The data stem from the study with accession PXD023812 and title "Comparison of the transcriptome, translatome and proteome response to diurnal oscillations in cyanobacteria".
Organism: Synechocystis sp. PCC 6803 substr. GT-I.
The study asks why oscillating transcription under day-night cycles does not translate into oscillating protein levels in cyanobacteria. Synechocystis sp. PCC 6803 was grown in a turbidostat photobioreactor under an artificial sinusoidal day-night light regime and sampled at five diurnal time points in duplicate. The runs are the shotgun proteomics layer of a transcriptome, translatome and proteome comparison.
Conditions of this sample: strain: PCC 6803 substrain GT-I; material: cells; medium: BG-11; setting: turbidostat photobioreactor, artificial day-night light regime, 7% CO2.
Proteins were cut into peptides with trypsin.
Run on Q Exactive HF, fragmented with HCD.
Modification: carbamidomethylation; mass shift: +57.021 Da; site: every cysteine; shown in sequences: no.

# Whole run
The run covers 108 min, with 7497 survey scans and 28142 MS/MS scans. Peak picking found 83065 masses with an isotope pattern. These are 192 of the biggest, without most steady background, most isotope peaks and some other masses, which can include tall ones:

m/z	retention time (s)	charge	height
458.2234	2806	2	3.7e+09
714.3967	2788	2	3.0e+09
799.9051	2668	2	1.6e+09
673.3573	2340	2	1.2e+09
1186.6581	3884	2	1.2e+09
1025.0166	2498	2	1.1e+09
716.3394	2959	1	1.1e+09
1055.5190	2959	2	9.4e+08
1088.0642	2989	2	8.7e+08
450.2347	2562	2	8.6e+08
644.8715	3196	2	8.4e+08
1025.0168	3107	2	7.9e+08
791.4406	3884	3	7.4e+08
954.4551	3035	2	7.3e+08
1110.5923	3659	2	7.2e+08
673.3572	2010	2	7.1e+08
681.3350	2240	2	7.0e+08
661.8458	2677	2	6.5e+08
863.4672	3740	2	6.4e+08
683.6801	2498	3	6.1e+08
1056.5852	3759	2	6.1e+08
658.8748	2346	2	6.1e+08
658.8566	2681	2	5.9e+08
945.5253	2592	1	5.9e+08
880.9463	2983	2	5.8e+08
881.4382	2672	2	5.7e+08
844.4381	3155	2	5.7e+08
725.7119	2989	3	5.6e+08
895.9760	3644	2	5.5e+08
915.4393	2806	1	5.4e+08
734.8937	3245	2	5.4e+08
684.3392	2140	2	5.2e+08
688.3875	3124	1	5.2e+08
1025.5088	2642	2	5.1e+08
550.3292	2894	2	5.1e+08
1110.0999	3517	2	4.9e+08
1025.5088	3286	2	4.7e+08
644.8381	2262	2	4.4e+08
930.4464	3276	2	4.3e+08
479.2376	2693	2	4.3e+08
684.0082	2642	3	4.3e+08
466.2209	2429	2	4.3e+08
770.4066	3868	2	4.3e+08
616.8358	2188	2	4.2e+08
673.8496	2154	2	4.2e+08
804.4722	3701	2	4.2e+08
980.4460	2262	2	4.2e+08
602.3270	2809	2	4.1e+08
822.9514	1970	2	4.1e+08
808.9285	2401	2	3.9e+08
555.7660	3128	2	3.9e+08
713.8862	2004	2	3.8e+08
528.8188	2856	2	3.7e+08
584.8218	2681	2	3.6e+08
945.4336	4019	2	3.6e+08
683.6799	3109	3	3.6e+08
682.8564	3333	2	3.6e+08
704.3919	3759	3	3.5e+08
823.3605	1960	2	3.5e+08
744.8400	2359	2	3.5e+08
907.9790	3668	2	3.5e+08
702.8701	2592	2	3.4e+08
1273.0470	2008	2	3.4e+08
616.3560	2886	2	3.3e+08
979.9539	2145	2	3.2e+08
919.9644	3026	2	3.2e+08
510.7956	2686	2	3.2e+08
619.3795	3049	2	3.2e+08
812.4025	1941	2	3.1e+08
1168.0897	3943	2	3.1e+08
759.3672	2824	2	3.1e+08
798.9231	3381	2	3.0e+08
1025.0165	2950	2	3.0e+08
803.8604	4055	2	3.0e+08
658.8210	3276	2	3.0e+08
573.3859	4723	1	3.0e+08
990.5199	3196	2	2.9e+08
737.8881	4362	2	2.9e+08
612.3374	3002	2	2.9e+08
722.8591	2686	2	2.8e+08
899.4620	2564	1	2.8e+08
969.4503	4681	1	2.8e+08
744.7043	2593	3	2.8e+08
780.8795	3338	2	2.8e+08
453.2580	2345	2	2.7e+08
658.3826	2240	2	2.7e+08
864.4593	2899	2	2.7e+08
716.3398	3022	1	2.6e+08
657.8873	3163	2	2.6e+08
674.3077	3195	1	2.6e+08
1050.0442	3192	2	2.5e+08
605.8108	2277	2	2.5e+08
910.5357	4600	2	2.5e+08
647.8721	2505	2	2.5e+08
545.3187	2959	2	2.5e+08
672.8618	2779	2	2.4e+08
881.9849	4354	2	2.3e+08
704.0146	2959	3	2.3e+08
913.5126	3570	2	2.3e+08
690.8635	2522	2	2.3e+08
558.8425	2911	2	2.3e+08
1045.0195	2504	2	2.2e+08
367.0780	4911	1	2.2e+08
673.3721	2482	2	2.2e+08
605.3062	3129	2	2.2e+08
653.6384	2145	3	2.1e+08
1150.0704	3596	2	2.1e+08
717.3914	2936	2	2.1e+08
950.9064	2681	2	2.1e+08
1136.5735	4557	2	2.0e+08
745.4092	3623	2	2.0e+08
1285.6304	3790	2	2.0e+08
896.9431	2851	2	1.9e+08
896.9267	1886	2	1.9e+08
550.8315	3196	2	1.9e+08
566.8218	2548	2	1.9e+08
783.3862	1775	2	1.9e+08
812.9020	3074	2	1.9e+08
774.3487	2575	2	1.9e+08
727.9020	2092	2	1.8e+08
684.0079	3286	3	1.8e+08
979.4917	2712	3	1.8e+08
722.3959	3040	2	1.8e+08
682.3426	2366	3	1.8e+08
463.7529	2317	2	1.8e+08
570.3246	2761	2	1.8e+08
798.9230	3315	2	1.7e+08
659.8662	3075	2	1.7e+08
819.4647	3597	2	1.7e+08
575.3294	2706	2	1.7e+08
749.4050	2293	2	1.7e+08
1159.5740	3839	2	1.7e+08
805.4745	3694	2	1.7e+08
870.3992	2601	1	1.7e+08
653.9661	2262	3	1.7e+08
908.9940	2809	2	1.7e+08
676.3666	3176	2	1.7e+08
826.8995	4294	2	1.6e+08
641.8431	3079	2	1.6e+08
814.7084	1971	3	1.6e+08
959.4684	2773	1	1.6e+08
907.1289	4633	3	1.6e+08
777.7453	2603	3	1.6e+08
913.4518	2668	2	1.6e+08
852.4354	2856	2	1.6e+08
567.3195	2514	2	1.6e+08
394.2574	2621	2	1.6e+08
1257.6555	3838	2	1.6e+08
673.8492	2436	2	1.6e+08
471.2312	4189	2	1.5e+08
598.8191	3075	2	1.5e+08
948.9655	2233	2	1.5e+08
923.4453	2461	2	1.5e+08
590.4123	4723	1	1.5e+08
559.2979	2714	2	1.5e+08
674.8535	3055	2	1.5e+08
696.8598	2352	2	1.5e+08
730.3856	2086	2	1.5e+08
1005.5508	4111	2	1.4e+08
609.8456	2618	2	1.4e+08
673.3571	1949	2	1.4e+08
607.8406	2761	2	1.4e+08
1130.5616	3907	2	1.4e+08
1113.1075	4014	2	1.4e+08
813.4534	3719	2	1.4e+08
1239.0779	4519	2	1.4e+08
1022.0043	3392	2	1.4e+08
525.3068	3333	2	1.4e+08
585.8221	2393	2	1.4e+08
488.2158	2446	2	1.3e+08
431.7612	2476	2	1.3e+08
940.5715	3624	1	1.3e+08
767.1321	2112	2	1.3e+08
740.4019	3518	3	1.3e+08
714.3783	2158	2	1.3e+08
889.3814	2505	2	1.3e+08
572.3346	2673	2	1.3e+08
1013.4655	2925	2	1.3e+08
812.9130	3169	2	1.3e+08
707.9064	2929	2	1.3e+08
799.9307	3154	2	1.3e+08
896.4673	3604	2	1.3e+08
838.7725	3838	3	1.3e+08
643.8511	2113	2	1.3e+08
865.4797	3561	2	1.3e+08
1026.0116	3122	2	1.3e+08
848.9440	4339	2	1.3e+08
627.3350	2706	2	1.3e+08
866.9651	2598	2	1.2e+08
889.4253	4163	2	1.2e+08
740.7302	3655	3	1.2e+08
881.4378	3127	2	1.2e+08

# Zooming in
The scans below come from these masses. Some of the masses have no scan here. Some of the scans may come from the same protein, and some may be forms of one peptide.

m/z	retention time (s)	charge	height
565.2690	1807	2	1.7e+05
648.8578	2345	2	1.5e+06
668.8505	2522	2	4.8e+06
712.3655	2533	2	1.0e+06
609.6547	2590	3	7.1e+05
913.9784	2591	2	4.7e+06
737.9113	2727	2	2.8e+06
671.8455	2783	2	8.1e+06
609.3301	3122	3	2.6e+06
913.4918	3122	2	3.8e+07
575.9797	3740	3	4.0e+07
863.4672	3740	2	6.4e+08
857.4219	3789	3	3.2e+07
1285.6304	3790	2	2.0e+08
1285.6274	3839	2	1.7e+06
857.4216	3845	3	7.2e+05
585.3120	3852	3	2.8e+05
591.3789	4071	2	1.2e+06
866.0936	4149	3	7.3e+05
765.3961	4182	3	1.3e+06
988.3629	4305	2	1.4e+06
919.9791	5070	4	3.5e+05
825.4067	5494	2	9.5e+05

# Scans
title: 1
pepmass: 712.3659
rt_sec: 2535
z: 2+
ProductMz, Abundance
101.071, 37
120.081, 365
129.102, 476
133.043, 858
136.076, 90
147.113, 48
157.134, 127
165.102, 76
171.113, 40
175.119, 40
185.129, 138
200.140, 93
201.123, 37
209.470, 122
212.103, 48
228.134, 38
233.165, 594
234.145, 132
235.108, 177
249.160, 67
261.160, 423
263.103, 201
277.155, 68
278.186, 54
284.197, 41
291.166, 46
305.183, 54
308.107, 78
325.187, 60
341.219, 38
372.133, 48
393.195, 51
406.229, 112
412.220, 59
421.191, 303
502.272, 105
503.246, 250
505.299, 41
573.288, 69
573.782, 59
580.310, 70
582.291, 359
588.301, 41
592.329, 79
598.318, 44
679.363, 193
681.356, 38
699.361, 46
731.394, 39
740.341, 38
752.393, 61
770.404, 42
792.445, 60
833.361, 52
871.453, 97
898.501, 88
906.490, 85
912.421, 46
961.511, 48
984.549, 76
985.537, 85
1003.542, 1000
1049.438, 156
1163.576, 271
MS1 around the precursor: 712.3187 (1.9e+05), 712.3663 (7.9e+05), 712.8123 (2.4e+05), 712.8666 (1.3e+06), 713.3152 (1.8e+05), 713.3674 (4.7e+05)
Sequence: LFCPNLSSVTAKS (very strong, 99%)
Source protein: Protein translocase subunit SecD (secD, Q55610)
Marked peaks: 120.08: imm. F, 133.04: imm. C(cam), 200.14: internal-AK, 201.12: internal-LS, 212.10: internal-PN, 228.13: internal-NL, 233.17: a_2, 234.15: y_2, 261.16: b_2, 305.18: y_3, 308.11: internal-FC, 325.19: internal-PNL, 372.13: internal-CPN, 393.20: a_3, 406.23: y_4, 412.22: internal-PNLS, 421.19: b_3, 502.27: y_10^2, 505.30: y_5, 573.29: y_11-18^2, 573.78: y_11-17^2, 582.29: y_11^2, 592.33: y_6, 598.32: internal-PNLSSV, 679.36: y_7, 792.45: y_8, 906.49: y_9, 985.54: y_10-18, 1003.54: y_10, 1163.58: y_11

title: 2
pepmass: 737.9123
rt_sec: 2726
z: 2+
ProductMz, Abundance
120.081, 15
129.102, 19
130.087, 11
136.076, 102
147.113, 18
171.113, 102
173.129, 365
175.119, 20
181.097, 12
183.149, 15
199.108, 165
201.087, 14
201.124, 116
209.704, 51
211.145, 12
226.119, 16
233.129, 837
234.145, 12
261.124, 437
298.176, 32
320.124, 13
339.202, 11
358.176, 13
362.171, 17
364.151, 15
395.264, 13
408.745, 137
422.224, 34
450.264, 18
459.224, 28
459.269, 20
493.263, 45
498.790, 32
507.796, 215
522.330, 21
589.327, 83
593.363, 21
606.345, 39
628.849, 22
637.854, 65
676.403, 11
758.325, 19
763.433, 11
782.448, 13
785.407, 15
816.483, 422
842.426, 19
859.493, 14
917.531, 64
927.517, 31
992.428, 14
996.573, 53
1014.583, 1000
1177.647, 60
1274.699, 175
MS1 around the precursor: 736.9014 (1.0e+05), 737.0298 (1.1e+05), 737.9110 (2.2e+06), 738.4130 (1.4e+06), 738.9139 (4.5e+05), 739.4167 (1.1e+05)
Sequence: TVPYPTPLLATSSK (very strong, 99%)
Source protein: Slr0930 protein (slr0930, Q55502)
Marked peaks: 129.10: y_1-18, 130.09: y_1-17, 136.08: imm. Y, 147.11: y_1, 171.11: internal-PT-28, 173.13: a_2, 181.10: internal-PT-18, 183.15: internal-PL-28, 199.11: internal-PT, 201.12: b_2, 211.15: internal-PL, 233.13: internal-PY-28, 234.15: y_2, 261.12: internal-PY, 298.18: b_3, 358.18: internal-PYP, 362.17: internal-YPT, 395.26: internal-PLLA, 408.75: y_8^2, 422.22: y_4, 450.26: y_9-18^2, 459.22: internal-PYPT, 459.27: y_9^2, 493.26: y_5, 498.79: y_10-18^2, 507.80: y_10^2, 522.33: internal-PTPLL, 589.33: y_11^2, 593.36: internal-PTPLLA, 606.35: y_6, 628.85: y_12-18^2, 637.85: y_12^2, 816.48: y_8, 917.53: y_9, 996.57: y_10-18, 1014.58: y_10, 1177.65: y_11, 1274.70: y_12

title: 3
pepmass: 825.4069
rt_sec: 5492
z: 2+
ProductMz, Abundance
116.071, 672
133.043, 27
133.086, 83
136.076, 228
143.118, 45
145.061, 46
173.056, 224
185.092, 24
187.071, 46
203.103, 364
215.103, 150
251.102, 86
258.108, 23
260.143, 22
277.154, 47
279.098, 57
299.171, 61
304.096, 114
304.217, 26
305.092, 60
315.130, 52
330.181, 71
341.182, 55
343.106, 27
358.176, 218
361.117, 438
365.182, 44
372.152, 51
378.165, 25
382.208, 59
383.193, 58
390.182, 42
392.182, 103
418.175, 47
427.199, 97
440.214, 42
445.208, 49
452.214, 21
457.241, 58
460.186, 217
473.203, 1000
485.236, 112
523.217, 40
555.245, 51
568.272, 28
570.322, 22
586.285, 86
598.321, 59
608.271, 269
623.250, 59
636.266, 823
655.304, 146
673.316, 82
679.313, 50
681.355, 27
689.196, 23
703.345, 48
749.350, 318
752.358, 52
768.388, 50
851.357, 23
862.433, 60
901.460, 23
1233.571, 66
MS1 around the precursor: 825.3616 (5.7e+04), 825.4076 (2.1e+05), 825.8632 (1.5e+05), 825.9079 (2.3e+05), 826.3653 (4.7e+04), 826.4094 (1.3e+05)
Sequence: [Gln->pyro-Glu]-QFVDYLIGEQGLTSP (very strong, 99%)
Source protein: Slr0930 protein (slr0930, Q55502)
Marked peaks: 116.07: y_1, 136.08: imm. Y, 185.09: y_2-18, 187.07: internal-GE, 203.10: y_2, 215.10: internal-VD, 251.10: internal-DY-28, 258.11: internal-EQ, 277.15: internal-YL, 279.10: internal-DY, 299.17: internal-QGL, 315.13: internal-GEQ, 330.18: a_3, 358.18: b_3, 372.15: internal-GEQG, 378.17: internal-VDY, 392.18: internal-DYL, 445.21: a_4, 473.20: b_4, 608.27: a_5, 636.27: b_5, 749.35: b_6, 862.43: b_7, 901.46: y_9, 1233.57: b_11

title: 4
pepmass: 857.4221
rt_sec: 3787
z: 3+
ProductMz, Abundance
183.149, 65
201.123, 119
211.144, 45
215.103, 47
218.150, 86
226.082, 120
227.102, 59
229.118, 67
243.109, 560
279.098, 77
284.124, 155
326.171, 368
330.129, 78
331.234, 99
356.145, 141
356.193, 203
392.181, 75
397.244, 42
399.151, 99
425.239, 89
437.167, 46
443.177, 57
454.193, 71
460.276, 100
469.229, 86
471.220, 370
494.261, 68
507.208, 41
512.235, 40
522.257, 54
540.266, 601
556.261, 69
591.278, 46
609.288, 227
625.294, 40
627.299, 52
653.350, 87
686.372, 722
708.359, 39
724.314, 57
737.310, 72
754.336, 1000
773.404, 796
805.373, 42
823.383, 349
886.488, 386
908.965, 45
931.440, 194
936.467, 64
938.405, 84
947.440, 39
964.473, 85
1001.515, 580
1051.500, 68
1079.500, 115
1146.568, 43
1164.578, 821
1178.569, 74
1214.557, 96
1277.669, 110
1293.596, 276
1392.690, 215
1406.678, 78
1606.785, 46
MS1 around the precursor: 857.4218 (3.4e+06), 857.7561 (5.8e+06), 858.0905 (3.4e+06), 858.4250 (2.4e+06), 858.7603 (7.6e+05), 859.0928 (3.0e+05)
Sequence: NQIDPGEPLDVDIYDLSPEELAK (very strong, 99%)
Source protein: Glutamine synthetase (glnA, P77961)
Marked peaks: 183.15: internal-PL-28, 201.12: y_2-17, 211.14: internal-PL, 215.10: internal-DV, 218.15: y_2, 226.08: b_2-17, 227.10: internal-EP, 229.12: internal-ID, 243.11: b_2, 279.10: internal-YD, 284.12: internal-PGE, 326.17: internal-IDP, 330.13: internal-DVD, 331.23: y_3, 356.15: internal-PEE, 356.19: b_3, 392.18: internal-DIY, 399.15: internal-DPGE, 425.24: internal-PLDV, 443.18: internal-SPEE, 454.19: b_4-17, 460.28: y_4, 469.23: internal-PEEL, 471.22: b_4, 494.26: internal-PGEPL, 507.21: internal-DIYD, 540.27: internal-PLDVD, 609.29: internal-PGEPLD, 625.29: b_6, 653.35: internal-PLDVDI, 686.37: y_6, 737.31: b_7-17, 754.34: b_7, 773.40: y_7, 886.49: y_8, 908.97: y_16^2, 947.44: b_9-17, 964.47: b_9, 1001.52: y_9, 1051.50: a_10, 1079.50: b_10, 1146.57: y_10-18, 1164.58: y_10, 1178.57: b_11, 1277.67: y_11, 1293.60: b_12, 1392.69: y_12, 1406.68: b_13, 1606.79: y_14

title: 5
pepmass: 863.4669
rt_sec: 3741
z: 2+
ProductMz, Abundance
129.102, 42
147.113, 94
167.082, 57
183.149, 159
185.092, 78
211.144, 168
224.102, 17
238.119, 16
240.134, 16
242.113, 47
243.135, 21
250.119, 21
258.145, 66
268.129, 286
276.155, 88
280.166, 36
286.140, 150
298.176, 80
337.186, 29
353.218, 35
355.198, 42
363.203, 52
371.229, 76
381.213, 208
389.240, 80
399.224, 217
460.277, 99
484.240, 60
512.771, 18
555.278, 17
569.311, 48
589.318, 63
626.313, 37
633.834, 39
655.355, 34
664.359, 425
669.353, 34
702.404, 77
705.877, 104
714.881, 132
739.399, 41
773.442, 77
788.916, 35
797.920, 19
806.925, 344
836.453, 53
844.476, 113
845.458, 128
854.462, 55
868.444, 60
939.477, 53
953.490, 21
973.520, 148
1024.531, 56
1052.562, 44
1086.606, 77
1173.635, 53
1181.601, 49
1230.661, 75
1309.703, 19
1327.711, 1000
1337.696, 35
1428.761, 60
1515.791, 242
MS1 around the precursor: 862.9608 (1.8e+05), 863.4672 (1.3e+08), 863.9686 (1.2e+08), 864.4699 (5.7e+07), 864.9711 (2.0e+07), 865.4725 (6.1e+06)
Sequence: IPSTPGSLEAALEALEK (very strong, 99%)
Source protein: Glutamine synthetase (glnA, P77961)
Marked peaks: 129.10: y_1-18, 147.11: y_1, 167.08: internal-PS-18, 183.15: a_2, 185.09: internal-PS, 211.14: b_2, 224.10: internal-PGS-18, 242.11: internal-PGS, 243.14: internal-LE, 258.15: y_2-18, 268.13: internal-PST-18, 276.16: y_2, 280.17: b_3-18, 286.14: internal-PST, 298.18: b_3, 355.20: internal-PGSL, 371.23: y_3-18, 381.21: b_4-18, 389.24: y_3, 399.22: b_4, 460.28: y_4, 484.24: internal-PGSLE, 555.28: internal-PGSLEA, 589.32: y_5, 655.36: y_13-18^2, 664.36: y_13^2, 702.40: y_6, 705.88: y_14-18^2, 714.88: y_14^2, 773.44: y_7, 797.92: y_16-18^2, 806.93: y_16^2, 844.48: y_8, 854.46: prec-18^2, 953.49: b_10, 973.52: y_9, 1024.53: b_11, 1086.61: y_10, 1173.64: y_11, 1230.66: y_12, 1309.70: y_13-18, 1327.71: y_13, 1337.70: b_14, 1428.76: y_14, 1515.79: y_15

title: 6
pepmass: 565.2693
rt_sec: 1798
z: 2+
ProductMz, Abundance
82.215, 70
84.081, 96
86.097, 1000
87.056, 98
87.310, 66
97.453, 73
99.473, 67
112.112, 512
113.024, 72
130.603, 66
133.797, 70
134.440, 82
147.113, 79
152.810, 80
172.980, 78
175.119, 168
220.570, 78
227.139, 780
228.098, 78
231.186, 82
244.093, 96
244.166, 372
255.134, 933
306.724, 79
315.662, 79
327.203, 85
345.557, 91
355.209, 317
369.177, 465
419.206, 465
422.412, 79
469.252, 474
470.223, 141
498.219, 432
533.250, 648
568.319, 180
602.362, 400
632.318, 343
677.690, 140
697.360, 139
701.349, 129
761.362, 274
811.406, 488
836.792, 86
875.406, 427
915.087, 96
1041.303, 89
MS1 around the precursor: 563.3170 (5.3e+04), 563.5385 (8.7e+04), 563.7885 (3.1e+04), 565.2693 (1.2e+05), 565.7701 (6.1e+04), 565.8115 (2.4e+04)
Sequence: [Delta:H(2)C(2)]-LDNEVNPM[Oxidation]R (strong, 90%)
Source protein: Glutamine synthetase (glnA, P77961)
Marked peaks: 86.10: imm. L/I, 87.06: imm. N, 112.11: a_1, 175.12: y_1, 227.14: a_2, 244.09: internal-NE, 255.13: b_2, 355.21: y_3-64, 369.18: b_3, 419.21: y_3, 469.25: y_4-64, 470.22: a_4, 498.22: b_4, 533.25: y_4, 568.32: y_5-64, 632.32: y_5, 697.36: y_6-64, 761.36: y_6, 811.41: y_7-64, 875.41: y_7

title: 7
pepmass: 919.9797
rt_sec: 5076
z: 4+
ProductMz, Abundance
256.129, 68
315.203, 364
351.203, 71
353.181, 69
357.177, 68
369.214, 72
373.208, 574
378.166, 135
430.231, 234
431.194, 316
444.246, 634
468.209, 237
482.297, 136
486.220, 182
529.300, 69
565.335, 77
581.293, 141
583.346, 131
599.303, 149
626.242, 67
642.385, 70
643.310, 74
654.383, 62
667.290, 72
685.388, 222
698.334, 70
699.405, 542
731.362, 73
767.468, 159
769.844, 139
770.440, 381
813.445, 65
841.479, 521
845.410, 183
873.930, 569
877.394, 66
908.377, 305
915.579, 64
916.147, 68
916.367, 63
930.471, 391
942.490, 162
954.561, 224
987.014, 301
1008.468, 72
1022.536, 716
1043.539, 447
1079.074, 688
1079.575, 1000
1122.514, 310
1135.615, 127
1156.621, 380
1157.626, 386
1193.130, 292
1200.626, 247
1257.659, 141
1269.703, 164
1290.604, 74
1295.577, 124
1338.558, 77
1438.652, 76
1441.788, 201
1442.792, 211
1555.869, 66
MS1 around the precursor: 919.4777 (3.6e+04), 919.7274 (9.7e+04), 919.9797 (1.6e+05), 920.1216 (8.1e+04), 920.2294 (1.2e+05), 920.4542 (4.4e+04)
Sequence: ITPEGAEFYNPAFDVTPASLITAIITEQGAIAPEK isolated at M+2 (strong, 90%)
Source protein: Methylthioribose-1-phosphate isomerase (mtnA, P74497)
Marked peaks: 256.13: internal-PAS, 357.18: internal-TPAS, 369.21: internal-VTPA, 373.21: y_3, 431.19: internal-PAFD, 444.25: y_4, 482.30: internal-PASLI, 583.35: internal-PASLIT, 685.39: y_7, 698.33: b_7, 813.45: y_8, 845.41: b_8, 942.49: y_9, 1008.47: b_9, 1043.54: y_10, 1122.51: b_10, 1156.62: y_11, 1157.63: y_11 13C, 1269.70: y_12, 1290.60: b_12, 1441.79: y_14, 1442.79: y_14 13C

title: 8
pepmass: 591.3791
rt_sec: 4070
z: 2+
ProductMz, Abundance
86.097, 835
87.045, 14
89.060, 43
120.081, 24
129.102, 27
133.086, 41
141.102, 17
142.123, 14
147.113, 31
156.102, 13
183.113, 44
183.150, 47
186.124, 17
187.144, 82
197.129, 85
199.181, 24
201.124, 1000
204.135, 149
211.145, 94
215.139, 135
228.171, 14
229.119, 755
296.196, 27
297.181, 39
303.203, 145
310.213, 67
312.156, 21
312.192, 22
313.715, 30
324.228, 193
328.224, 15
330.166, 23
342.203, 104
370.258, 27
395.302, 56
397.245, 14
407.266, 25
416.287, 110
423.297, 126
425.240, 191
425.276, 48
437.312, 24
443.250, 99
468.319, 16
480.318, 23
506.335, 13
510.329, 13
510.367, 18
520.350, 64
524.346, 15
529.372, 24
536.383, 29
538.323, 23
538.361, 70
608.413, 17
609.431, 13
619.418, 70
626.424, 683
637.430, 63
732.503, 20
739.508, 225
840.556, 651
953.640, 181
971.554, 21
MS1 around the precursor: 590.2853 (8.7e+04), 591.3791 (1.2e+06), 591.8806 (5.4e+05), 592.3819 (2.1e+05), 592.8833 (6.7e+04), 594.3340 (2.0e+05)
Sequence: DLITLPLLVGK (very strong, 99%)
Source protein: Slr0930 protein (slr0930, Q55502)
Marked peaks: 86.10: imm. L/I, 129.10: y_1-18, 147.11: y_1, 183.15: internal-LP-28, 186.12: y_2-18, 187.14: internal-IT-28, 197.13: internal-IT-18, 201.12: a_2, 204.14: y_2, 211.15: internal-LP, 215.14: internal-IT, 229.12: b_2, 303.20: y_3, 310.21: internal-LIT-18, 312.19: internal-TLP, 313.72: y_6^2, 324.23: internal-LPL, 328.22: internal-LIT, 342.20: b_3, 370.26: y_7^2, 416.29: y_4, 423.30: internal-PLLV, 425.24: b_4-18, 425.28: internal-ITLP, 437.31: internal-LPLL, 443.25: b_4, 468.32: y_9-18^2, 480.32: internal-PLLVG, 529.37: y_5, 538.32: b_5-18, 626.42: y_6, 739.51: y_7, 840.56: y_8, 953.64: y_9

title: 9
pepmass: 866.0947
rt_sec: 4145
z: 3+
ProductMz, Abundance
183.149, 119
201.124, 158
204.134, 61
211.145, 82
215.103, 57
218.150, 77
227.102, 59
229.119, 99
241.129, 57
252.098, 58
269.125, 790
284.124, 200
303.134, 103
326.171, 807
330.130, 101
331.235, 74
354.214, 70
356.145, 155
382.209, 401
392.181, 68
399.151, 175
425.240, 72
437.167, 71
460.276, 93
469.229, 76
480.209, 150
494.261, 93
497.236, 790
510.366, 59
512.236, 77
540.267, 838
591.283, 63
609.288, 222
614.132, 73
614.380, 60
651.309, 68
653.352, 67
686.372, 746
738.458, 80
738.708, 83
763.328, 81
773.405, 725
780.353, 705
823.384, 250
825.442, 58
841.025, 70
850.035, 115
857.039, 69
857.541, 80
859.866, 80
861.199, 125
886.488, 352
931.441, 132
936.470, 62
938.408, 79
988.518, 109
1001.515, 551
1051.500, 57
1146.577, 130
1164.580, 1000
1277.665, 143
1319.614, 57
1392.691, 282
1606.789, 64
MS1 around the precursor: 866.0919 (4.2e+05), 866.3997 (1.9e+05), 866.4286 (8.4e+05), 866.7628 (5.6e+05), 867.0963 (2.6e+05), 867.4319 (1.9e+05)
Compared with scan 4, this peptide measures about 26.02 Da heavier. Recurring here: that scan's y_6, y_7, y_8, y_9, y_10, y_11, y_12 and y_14. Moved by the same mass: scan 4's b_2 to 269.13, b_3 to 382.21, b_4 to 497.24, b_6 to 651.31, b_7 to 780.35.
Sequence: [Delta:H(2)C(2)]-NQIDPGEPLDVDIYDLSPEELAK (strong, 85%); else another sequence or form (very weak, 15%)
Source protein: Glutamine synthetase (glnA, P77961)
Marked peaks: 183.15: internal-PL-28, 201.12: y_2-17, 211.15: internal-PL, 215.10: internal-DV, 218.15: y_2, 227.10: internal-EP, 229.12: internal-ID, 241.13: a_2, 252.10: b_2-17, 269.13: b_2, 284.12: internal-PGE, 326.17: internal-IDP, 330.13: internal-DVD, 331.24: y_3, 354.21: a_3, 356.15: internal-PEE, 382.21: b_3, 392.18: internal-DIY, 399.15: internal-DPGE, 425.24: internal-PLDV, 460.28: y_4, 469.23: internal-PEEL, 480.21: b_4-17, 494.26: internal-PGEPL, 497.24: b_4, 540.27: internal-PLDVD, 609.29: internal-PGEPLD, 651.31: b_6, 653.35: internal-PLDVDI, 686.37: y_6, 763.33: b_7-17, 773.41: y_7, 780.35: b_7, 886.49: y_8, 1001.52: y_9, 1146.58: y_10-18, 1164.58: y_10, 1277.67: y_11, 1319.61: b_12, 1392.69: y_12, 1606.79: y_14

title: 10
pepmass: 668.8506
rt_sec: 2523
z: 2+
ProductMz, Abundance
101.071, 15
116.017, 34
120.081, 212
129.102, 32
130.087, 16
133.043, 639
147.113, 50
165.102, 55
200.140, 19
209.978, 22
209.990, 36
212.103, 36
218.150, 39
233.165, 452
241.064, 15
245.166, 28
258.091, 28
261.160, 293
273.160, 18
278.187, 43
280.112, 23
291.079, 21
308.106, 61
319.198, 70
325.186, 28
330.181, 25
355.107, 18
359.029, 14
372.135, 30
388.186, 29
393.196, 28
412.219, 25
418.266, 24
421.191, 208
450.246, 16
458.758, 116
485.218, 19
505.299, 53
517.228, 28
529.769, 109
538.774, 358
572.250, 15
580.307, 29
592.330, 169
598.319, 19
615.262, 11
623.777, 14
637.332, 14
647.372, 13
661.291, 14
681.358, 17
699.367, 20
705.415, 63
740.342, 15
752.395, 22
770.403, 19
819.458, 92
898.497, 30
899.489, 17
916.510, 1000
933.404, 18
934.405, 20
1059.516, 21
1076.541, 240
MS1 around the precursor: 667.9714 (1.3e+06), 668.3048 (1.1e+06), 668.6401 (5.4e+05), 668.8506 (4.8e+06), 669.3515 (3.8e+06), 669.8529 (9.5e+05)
Against scan 1, the neutral mass is about 87.03 Da lighter. The peaks in common include scan 1's b_2 and b_3. Moved by the same mass: scan 1's y_2 to 147.11 (y_1 here), y_3 to 218.15 (y_2 here), y_4 to 319.20 (y_3 here), y_5 to 418.27 (y_4 here), y_6 to 505.30 (y_5 here).
Sequence: LFCPNLSSVTAK (very strong, 99%)
Source protein: Protein translocase subunit SecD (secD, Q55610)
Marked peaks: 120.08: imm. F, 129.10: y_1-18, 130.09: y_1-17, 133.04: imm. C(cam), 147.11: y_1, 200.14: y_2-18, 212.10: internal-PN, 218.15: y_2, 233.17: a_2, 258.09: internal-CP, 261.16: b_2, 280.11: internal-FC-28, 308.11: internal-FC, 319.20: y_3, 325.19: internal-PNL, 372.14: internal-CPN, 393.20: a_3, 412.22: internal-PNLS, 418.27: y_4, 421.19: b_3, 450.25: y_9-17^2, 458.76: y_9^2, 485.22: internal-CPNL, 505.30: y_5, 529.77: y_10-18^2, 538.77: y_10^2, 592.33: y_6, 598.32: internal-PNLSSV, 615.26: b_5-17, 705.42: y_7, 819.46: y_8, 898.50: y_9-18, 899.49: y_9-17, 916.51: y_9, 1059.52: y_10-17, 1076.54: y_10

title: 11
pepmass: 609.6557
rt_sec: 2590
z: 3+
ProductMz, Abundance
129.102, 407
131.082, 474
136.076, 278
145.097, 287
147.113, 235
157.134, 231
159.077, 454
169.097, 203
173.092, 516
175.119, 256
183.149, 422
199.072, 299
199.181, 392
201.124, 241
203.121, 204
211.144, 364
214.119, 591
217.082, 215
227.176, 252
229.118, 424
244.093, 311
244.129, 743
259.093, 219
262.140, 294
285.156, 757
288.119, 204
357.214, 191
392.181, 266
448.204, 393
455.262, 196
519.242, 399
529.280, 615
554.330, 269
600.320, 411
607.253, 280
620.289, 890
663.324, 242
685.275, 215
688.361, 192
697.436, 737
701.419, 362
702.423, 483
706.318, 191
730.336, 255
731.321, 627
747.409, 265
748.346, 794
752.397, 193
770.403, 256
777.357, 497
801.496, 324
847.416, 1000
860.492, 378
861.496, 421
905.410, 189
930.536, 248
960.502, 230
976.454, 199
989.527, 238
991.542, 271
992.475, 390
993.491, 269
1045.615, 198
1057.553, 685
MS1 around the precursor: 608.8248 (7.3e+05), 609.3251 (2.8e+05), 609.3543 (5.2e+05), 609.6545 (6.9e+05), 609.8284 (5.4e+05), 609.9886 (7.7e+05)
Sequence: VNALGVSEPLVQTAGEDK (very strong, 99%)
Source protein: Protein translocase subunit SecD (secD, Q55610)
Marked peaks: 129.10: y_1-18, 145.10: internal-TA-28, 147.11: y_1, 173.09: internal-TA, 183.15: internal-PL-28, 199.07: internal-SE-18, 211.14: internal-PL, 214.12: b_2, 217.08: internal-SE, 244.13: y_2-18, 262.14: y_2, 285.16: b_3, 357.21: internal-LGVS, 448.20: y_4, 455.26: b_5, 519.24: y_5, 529.28: y_10^2, 554.33: b_6, 620.29: y_6, 730.34: y_7-18, 731.32: y_7-17, 748.35: y_7, 752.40: b_8-18, 770.40: b_8, 847.42: y_8, 960.50: y_9, 1057.55: y_10

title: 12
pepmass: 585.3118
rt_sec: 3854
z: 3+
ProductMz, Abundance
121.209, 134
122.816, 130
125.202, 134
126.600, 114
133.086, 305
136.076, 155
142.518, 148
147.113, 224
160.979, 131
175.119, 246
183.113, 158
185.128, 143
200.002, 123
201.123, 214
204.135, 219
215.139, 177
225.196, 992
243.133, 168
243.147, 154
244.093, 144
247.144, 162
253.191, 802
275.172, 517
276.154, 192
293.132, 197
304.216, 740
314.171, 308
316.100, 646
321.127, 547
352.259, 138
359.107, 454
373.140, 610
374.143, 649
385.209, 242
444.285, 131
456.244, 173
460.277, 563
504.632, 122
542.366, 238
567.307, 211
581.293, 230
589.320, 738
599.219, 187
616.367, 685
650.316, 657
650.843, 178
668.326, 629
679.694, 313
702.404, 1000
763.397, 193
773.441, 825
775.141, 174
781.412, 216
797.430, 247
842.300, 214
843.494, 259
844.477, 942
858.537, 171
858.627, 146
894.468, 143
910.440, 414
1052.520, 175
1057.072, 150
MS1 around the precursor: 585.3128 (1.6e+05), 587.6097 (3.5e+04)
Sequence: [Formyl]-IPSTPGSLEAALEALEK (weak, 45%); else IPS[Formyl]TPGSLEAALEALEK (very weak, 20%); else IPST[Formyl]PGSLEAALEALEK (very weak, 15%); else IPSTPGS[Formyl]LEAALEALEK (very weak, 5%)
Positional isomers that this scan does not fully resolve.
Source protein: Glutamine synthetase (glnA, P77961)
Marked peaks, assuming the first: 147.11: y_1, 276.15: y_2, 314.17: internal-LEA, 385.21: internal-LEAA, 460.28: y_4, 581.29: b_6, 589.32: y_5, 650.32: b_7-18, 668.33: b_7, 702.40: y_6, 763.40: b_8-18, 773.44: y_7, 781.41: b_8, 844.48: y_8, 1052.52: b_11

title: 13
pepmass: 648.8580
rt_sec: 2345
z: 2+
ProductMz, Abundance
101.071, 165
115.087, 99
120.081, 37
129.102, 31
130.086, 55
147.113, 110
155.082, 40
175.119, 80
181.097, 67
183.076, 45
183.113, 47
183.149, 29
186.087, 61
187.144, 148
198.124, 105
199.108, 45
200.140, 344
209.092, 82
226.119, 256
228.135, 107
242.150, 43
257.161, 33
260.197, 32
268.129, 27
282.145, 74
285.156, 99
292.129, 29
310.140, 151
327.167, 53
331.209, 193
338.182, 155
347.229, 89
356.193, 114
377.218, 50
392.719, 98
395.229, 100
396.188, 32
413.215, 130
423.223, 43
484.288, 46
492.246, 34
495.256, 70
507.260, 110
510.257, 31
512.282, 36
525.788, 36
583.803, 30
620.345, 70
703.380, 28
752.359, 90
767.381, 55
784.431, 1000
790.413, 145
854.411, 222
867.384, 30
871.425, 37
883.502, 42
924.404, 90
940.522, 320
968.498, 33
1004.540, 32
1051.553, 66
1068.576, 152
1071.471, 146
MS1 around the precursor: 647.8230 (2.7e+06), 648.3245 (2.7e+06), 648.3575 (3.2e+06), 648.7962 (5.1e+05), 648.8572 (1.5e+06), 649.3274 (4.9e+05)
Sequence: NLQGVPQIDGVR isolated at M+1 (very strong, 99%)
Source protein: Slr0930 protein (slr0930, Q55502)
Marked peaks: 101.07: imm. Q, 175.12: y_1, 186.09: internal-QG, 198.12: internal-PQ-28, 200.14: a_2, 226.12: internal-PQ, 228.14: b_2, 242.15: internal-LQ, 257.16: y_2-17, 285.16: internal-QGV, 331.21: y_3, 338.18: b_3-18, 356.19: b_3, 392.72: y_7^2, 396.19: b_4-17, 413.22: b_4, 484.29: a_5, 495.26: b_5-17, 512.28: b_5, 525.79: y_10-18^2, 784.43: y_7, 883.50: y_8, 940.52: y_9, 1051.55: y_10-17, 1068.58: y_10

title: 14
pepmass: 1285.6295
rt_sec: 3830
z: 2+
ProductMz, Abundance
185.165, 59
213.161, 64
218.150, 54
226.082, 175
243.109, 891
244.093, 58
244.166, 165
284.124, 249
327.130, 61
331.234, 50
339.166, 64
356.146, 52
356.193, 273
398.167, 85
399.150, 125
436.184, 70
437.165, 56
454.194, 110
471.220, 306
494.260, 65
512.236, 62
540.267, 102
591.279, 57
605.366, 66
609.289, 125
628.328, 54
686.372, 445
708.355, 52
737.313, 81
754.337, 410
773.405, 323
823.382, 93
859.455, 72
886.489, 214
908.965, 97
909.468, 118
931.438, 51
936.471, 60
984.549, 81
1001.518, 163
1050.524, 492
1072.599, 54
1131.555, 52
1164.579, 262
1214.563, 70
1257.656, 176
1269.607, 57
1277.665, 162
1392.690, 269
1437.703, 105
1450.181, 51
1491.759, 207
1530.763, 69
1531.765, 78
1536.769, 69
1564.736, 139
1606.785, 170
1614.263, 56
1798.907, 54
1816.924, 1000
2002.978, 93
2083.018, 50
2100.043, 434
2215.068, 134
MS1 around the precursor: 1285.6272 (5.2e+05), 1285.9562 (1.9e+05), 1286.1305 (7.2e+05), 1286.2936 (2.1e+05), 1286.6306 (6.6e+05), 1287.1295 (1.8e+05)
The same neutral mass as scan 4, in a different charge state. Recurring here: scan 4's y_7, y_8, y_9, y_10, y_11, y_12, y_14 and y_16^2.
Sequence: NQIDPGEPLDVDIYDLSPEELAK (very strong, 99%)
Source protein: Glutamine synthetase (glnA, P77961)
Marked peaks: 218.15: y_2, 226.08: b_2-17, 243.11: b_2, 284.12: internal-PGE, 331.23: y_3, 339.17: b_3-17, 356.15: internal-PEE, 356.19: b_3, 399.15: internal-DPGE, 454.19: b_4-17, 471.22: b_4, 494.26: internal-PGEPL, 540.27: internal-PLDVD, 609.29: internal-PGEPLD, 686.37: y_6, 737.31: b_7-17, 754.34: b_7, 773.41: y_7, 886.49: y_8, 908.97: y_16^2, 909.47: y_16^2 13C, 1001.52: y_9, 1050.52: y_19^2, 1164.58: y_10, 1277.67: y_11, 1392.69: y_12, 1491.76: y_13, 1606.79: y_14, 1798.91: y_16-18, 1816.92: y_16, 2002.98: y_18, 2083.02: y_19-17, 2100.04: y_19, 2215.07: y_20

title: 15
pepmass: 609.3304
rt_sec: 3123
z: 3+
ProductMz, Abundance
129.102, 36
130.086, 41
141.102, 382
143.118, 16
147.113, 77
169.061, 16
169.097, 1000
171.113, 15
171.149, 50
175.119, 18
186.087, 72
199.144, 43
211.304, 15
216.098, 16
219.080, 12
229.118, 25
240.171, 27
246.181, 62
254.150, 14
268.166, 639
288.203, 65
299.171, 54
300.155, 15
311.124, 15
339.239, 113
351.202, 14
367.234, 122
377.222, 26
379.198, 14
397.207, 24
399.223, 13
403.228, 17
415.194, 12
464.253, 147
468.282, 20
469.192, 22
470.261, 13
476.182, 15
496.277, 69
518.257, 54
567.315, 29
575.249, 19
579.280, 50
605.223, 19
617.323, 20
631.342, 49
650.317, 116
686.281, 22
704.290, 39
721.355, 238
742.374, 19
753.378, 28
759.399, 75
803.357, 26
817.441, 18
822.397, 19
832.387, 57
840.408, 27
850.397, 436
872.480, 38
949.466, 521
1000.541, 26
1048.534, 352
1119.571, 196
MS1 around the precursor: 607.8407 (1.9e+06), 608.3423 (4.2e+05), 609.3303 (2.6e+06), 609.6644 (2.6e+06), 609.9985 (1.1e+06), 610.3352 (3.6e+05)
Sequence: ANLLSQAQQIQLDDLR (strong, 90%)
Source protein: Methylthioribose-1-phosphate isomerase (mtnA, P74497)
Marked peaks: 169.06: b_2-17, 175.12: y_1, 186.09: b_2, 288.20: y_2, 299.17: b_3, 403.23: y_3, 518.26: y_4, 631.34: y_5, 742.37: y_6-17, 759.40: y_6, 872.48: y_7, 1000.54: y_8

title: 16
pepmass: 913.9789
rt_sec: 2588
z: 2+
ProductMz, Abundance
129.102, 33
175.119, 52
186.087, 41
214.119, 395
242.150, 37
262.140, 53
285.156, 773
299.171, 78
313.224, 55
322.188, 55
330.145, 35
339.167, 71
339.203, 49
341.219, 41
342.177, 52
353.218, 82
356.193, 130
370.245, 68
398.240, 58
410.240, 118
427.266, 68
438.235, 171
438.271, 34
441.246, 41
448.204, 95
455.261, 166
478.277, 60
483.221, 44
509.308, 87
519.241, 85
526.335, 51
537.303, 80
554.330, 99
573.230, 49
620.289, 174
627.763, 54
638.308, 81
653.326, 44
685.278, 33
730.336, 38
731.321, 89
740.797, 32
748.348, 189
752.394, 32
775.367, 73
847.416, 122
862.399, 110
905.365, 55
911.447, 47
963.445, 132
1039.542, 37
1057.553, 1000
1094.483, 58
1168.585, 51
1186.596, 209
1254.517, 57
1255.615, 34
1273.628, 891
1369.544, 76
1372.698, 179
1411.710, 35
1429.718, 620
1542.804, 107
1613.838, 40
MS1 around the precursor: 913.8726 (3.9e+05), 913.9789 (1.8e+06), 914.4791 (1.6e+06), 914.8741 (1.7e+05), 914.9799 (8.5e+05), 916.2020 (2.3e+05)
The same neutral mass as scan 11, at another charge and at about the same time. Recurring here: scan 11's b_6, y_2, y_4, y_5, y_6, y_7, y_8 and y_10.
Sequence: VNALGVSEPLVQTAGEDK (very strong, 99%)
Source protein: Protein translocase subunit SecD (secD, Q55610)
Marked peaks: 129.10: y_1-18, 186.09: internal-NA, 214.12: b_2, 242.15: internal-ALG, 262.14: y_2, 285.16: b_3, 299.17: internal-NAL, 341.22: internal-LVQ, 356.19: internal-NALG, 370.25: a_4, 398.24: b_4, 427.27: a_5, 438.24: b_5-17, 438.27: internal-PLVQ, 448.20: y_4, 455.26: b_5, 519.24: y_5, 526.34: a_6, 537.30: b_6-17, 554.33: b_6, 620.29: y_6, 730.34: y_7-18, 731.32: y_7-17, 748.35: y_7, 752.39: b_8-18, 847.42: y_8, 1039.54: y_10-18, 1057.55: y_10, 1168.59: y_11-18, 1186.60: y_11, 1255.62: y_12-18, 1273.63: y_12, 1372.70: y_13, 1411.71: y_14-18, 1429.72: y_14, 1542.80: y_15, 1613.84: y_16

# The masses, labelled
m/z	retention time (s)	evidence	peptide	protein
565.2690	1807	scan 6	[Delta:H(2)C(2)]-LDNEVNPM[Oxidation]R	glnA
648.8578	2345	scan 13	NLQGVPQIDGVR isolated at M+1	Slr0930 protein (Q55502)
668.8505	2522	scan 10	LFCPNLSSVTAK	secD
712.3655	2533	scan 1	LFCPNLSSVTAKS	secD
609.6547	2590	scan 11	VNALGVSEPLVQTAGEDK	secD
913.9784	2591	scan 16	VNALGVSEPLVQTAGEDK	secD
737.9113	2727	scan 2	TVPYPTPLLATSSK	Slr0930 protein (Q55502)
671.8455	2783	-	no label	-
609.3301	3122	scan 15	ANLLSQAQQIQLDDLR	mtnA
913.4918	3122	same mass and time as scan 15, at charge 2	ANLLSQAQQIQLDDLR	mtnA
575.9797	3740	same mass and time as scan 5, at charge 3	IPSTPGSLEAALEALEK	glnA
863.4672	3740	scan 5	IPSTPGSLEAALEALEK	glnA
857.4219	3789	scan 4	NQIDPGEPLDVDIYDLSPEELAK	glnA
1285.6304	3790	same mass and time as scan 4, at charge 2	NQIDPGEPLDVDIYDLSPEELAK	glnA
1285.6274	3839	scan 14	NQIDPGEPLDVDIYDLSPEELAK	glnA
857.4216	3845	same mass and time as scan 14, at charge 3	NQIDPGEPLDVDIYDLSPEELAK	glnA
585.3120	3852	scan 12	[Formyl]-IPSTPGSLEAALEALEK (site uncertain)	glnA
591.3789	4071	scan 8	DLITLPLLVGK	Slr0930 protein (Q55502)
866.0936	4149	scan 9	[Delta:H(2)C(2)]-NQIDPGEPLDVDIYDLSPEELAK	glnA
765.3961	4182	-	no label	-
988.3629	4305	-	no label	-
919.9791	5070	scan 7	ITPEGAEFYNPAFDVTPASLITAIITEQGAIAPEK isolated at M+2	mtnA
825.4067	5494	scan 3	[Gln->pyro-Glu]-QFVDYLIGEQGLTSP	Slr0930 protein (Q55502)

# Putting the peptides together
- Scans 1, 10, 11 and 16: 3 peptides of Protein translocase subunit SecD (secD, Q55610). These scans cover residues 68-85 and 460-472 of its 472 residues.
- Scans 2, 3, 8 and 13: 4 peptides of Slr0930 protein (slr0930, Q55502). These scans cover residues 2-15, 195-206, 271-281 and 422-436 of its 436 residues.
- Scans 4, 5, 6, 9, 12 and 14: 3 peptides of Glutamine synthetase (glnA, P77961). These scans cover residues 388-427 and 451-459 of its 473 residues.
- Scans 7 and 15: 2 peptides of Methylthioribose-1-phosphate isomerase (mtnA, P74497). These scans cover residues 125-140 and 311-345 of its 351 residues.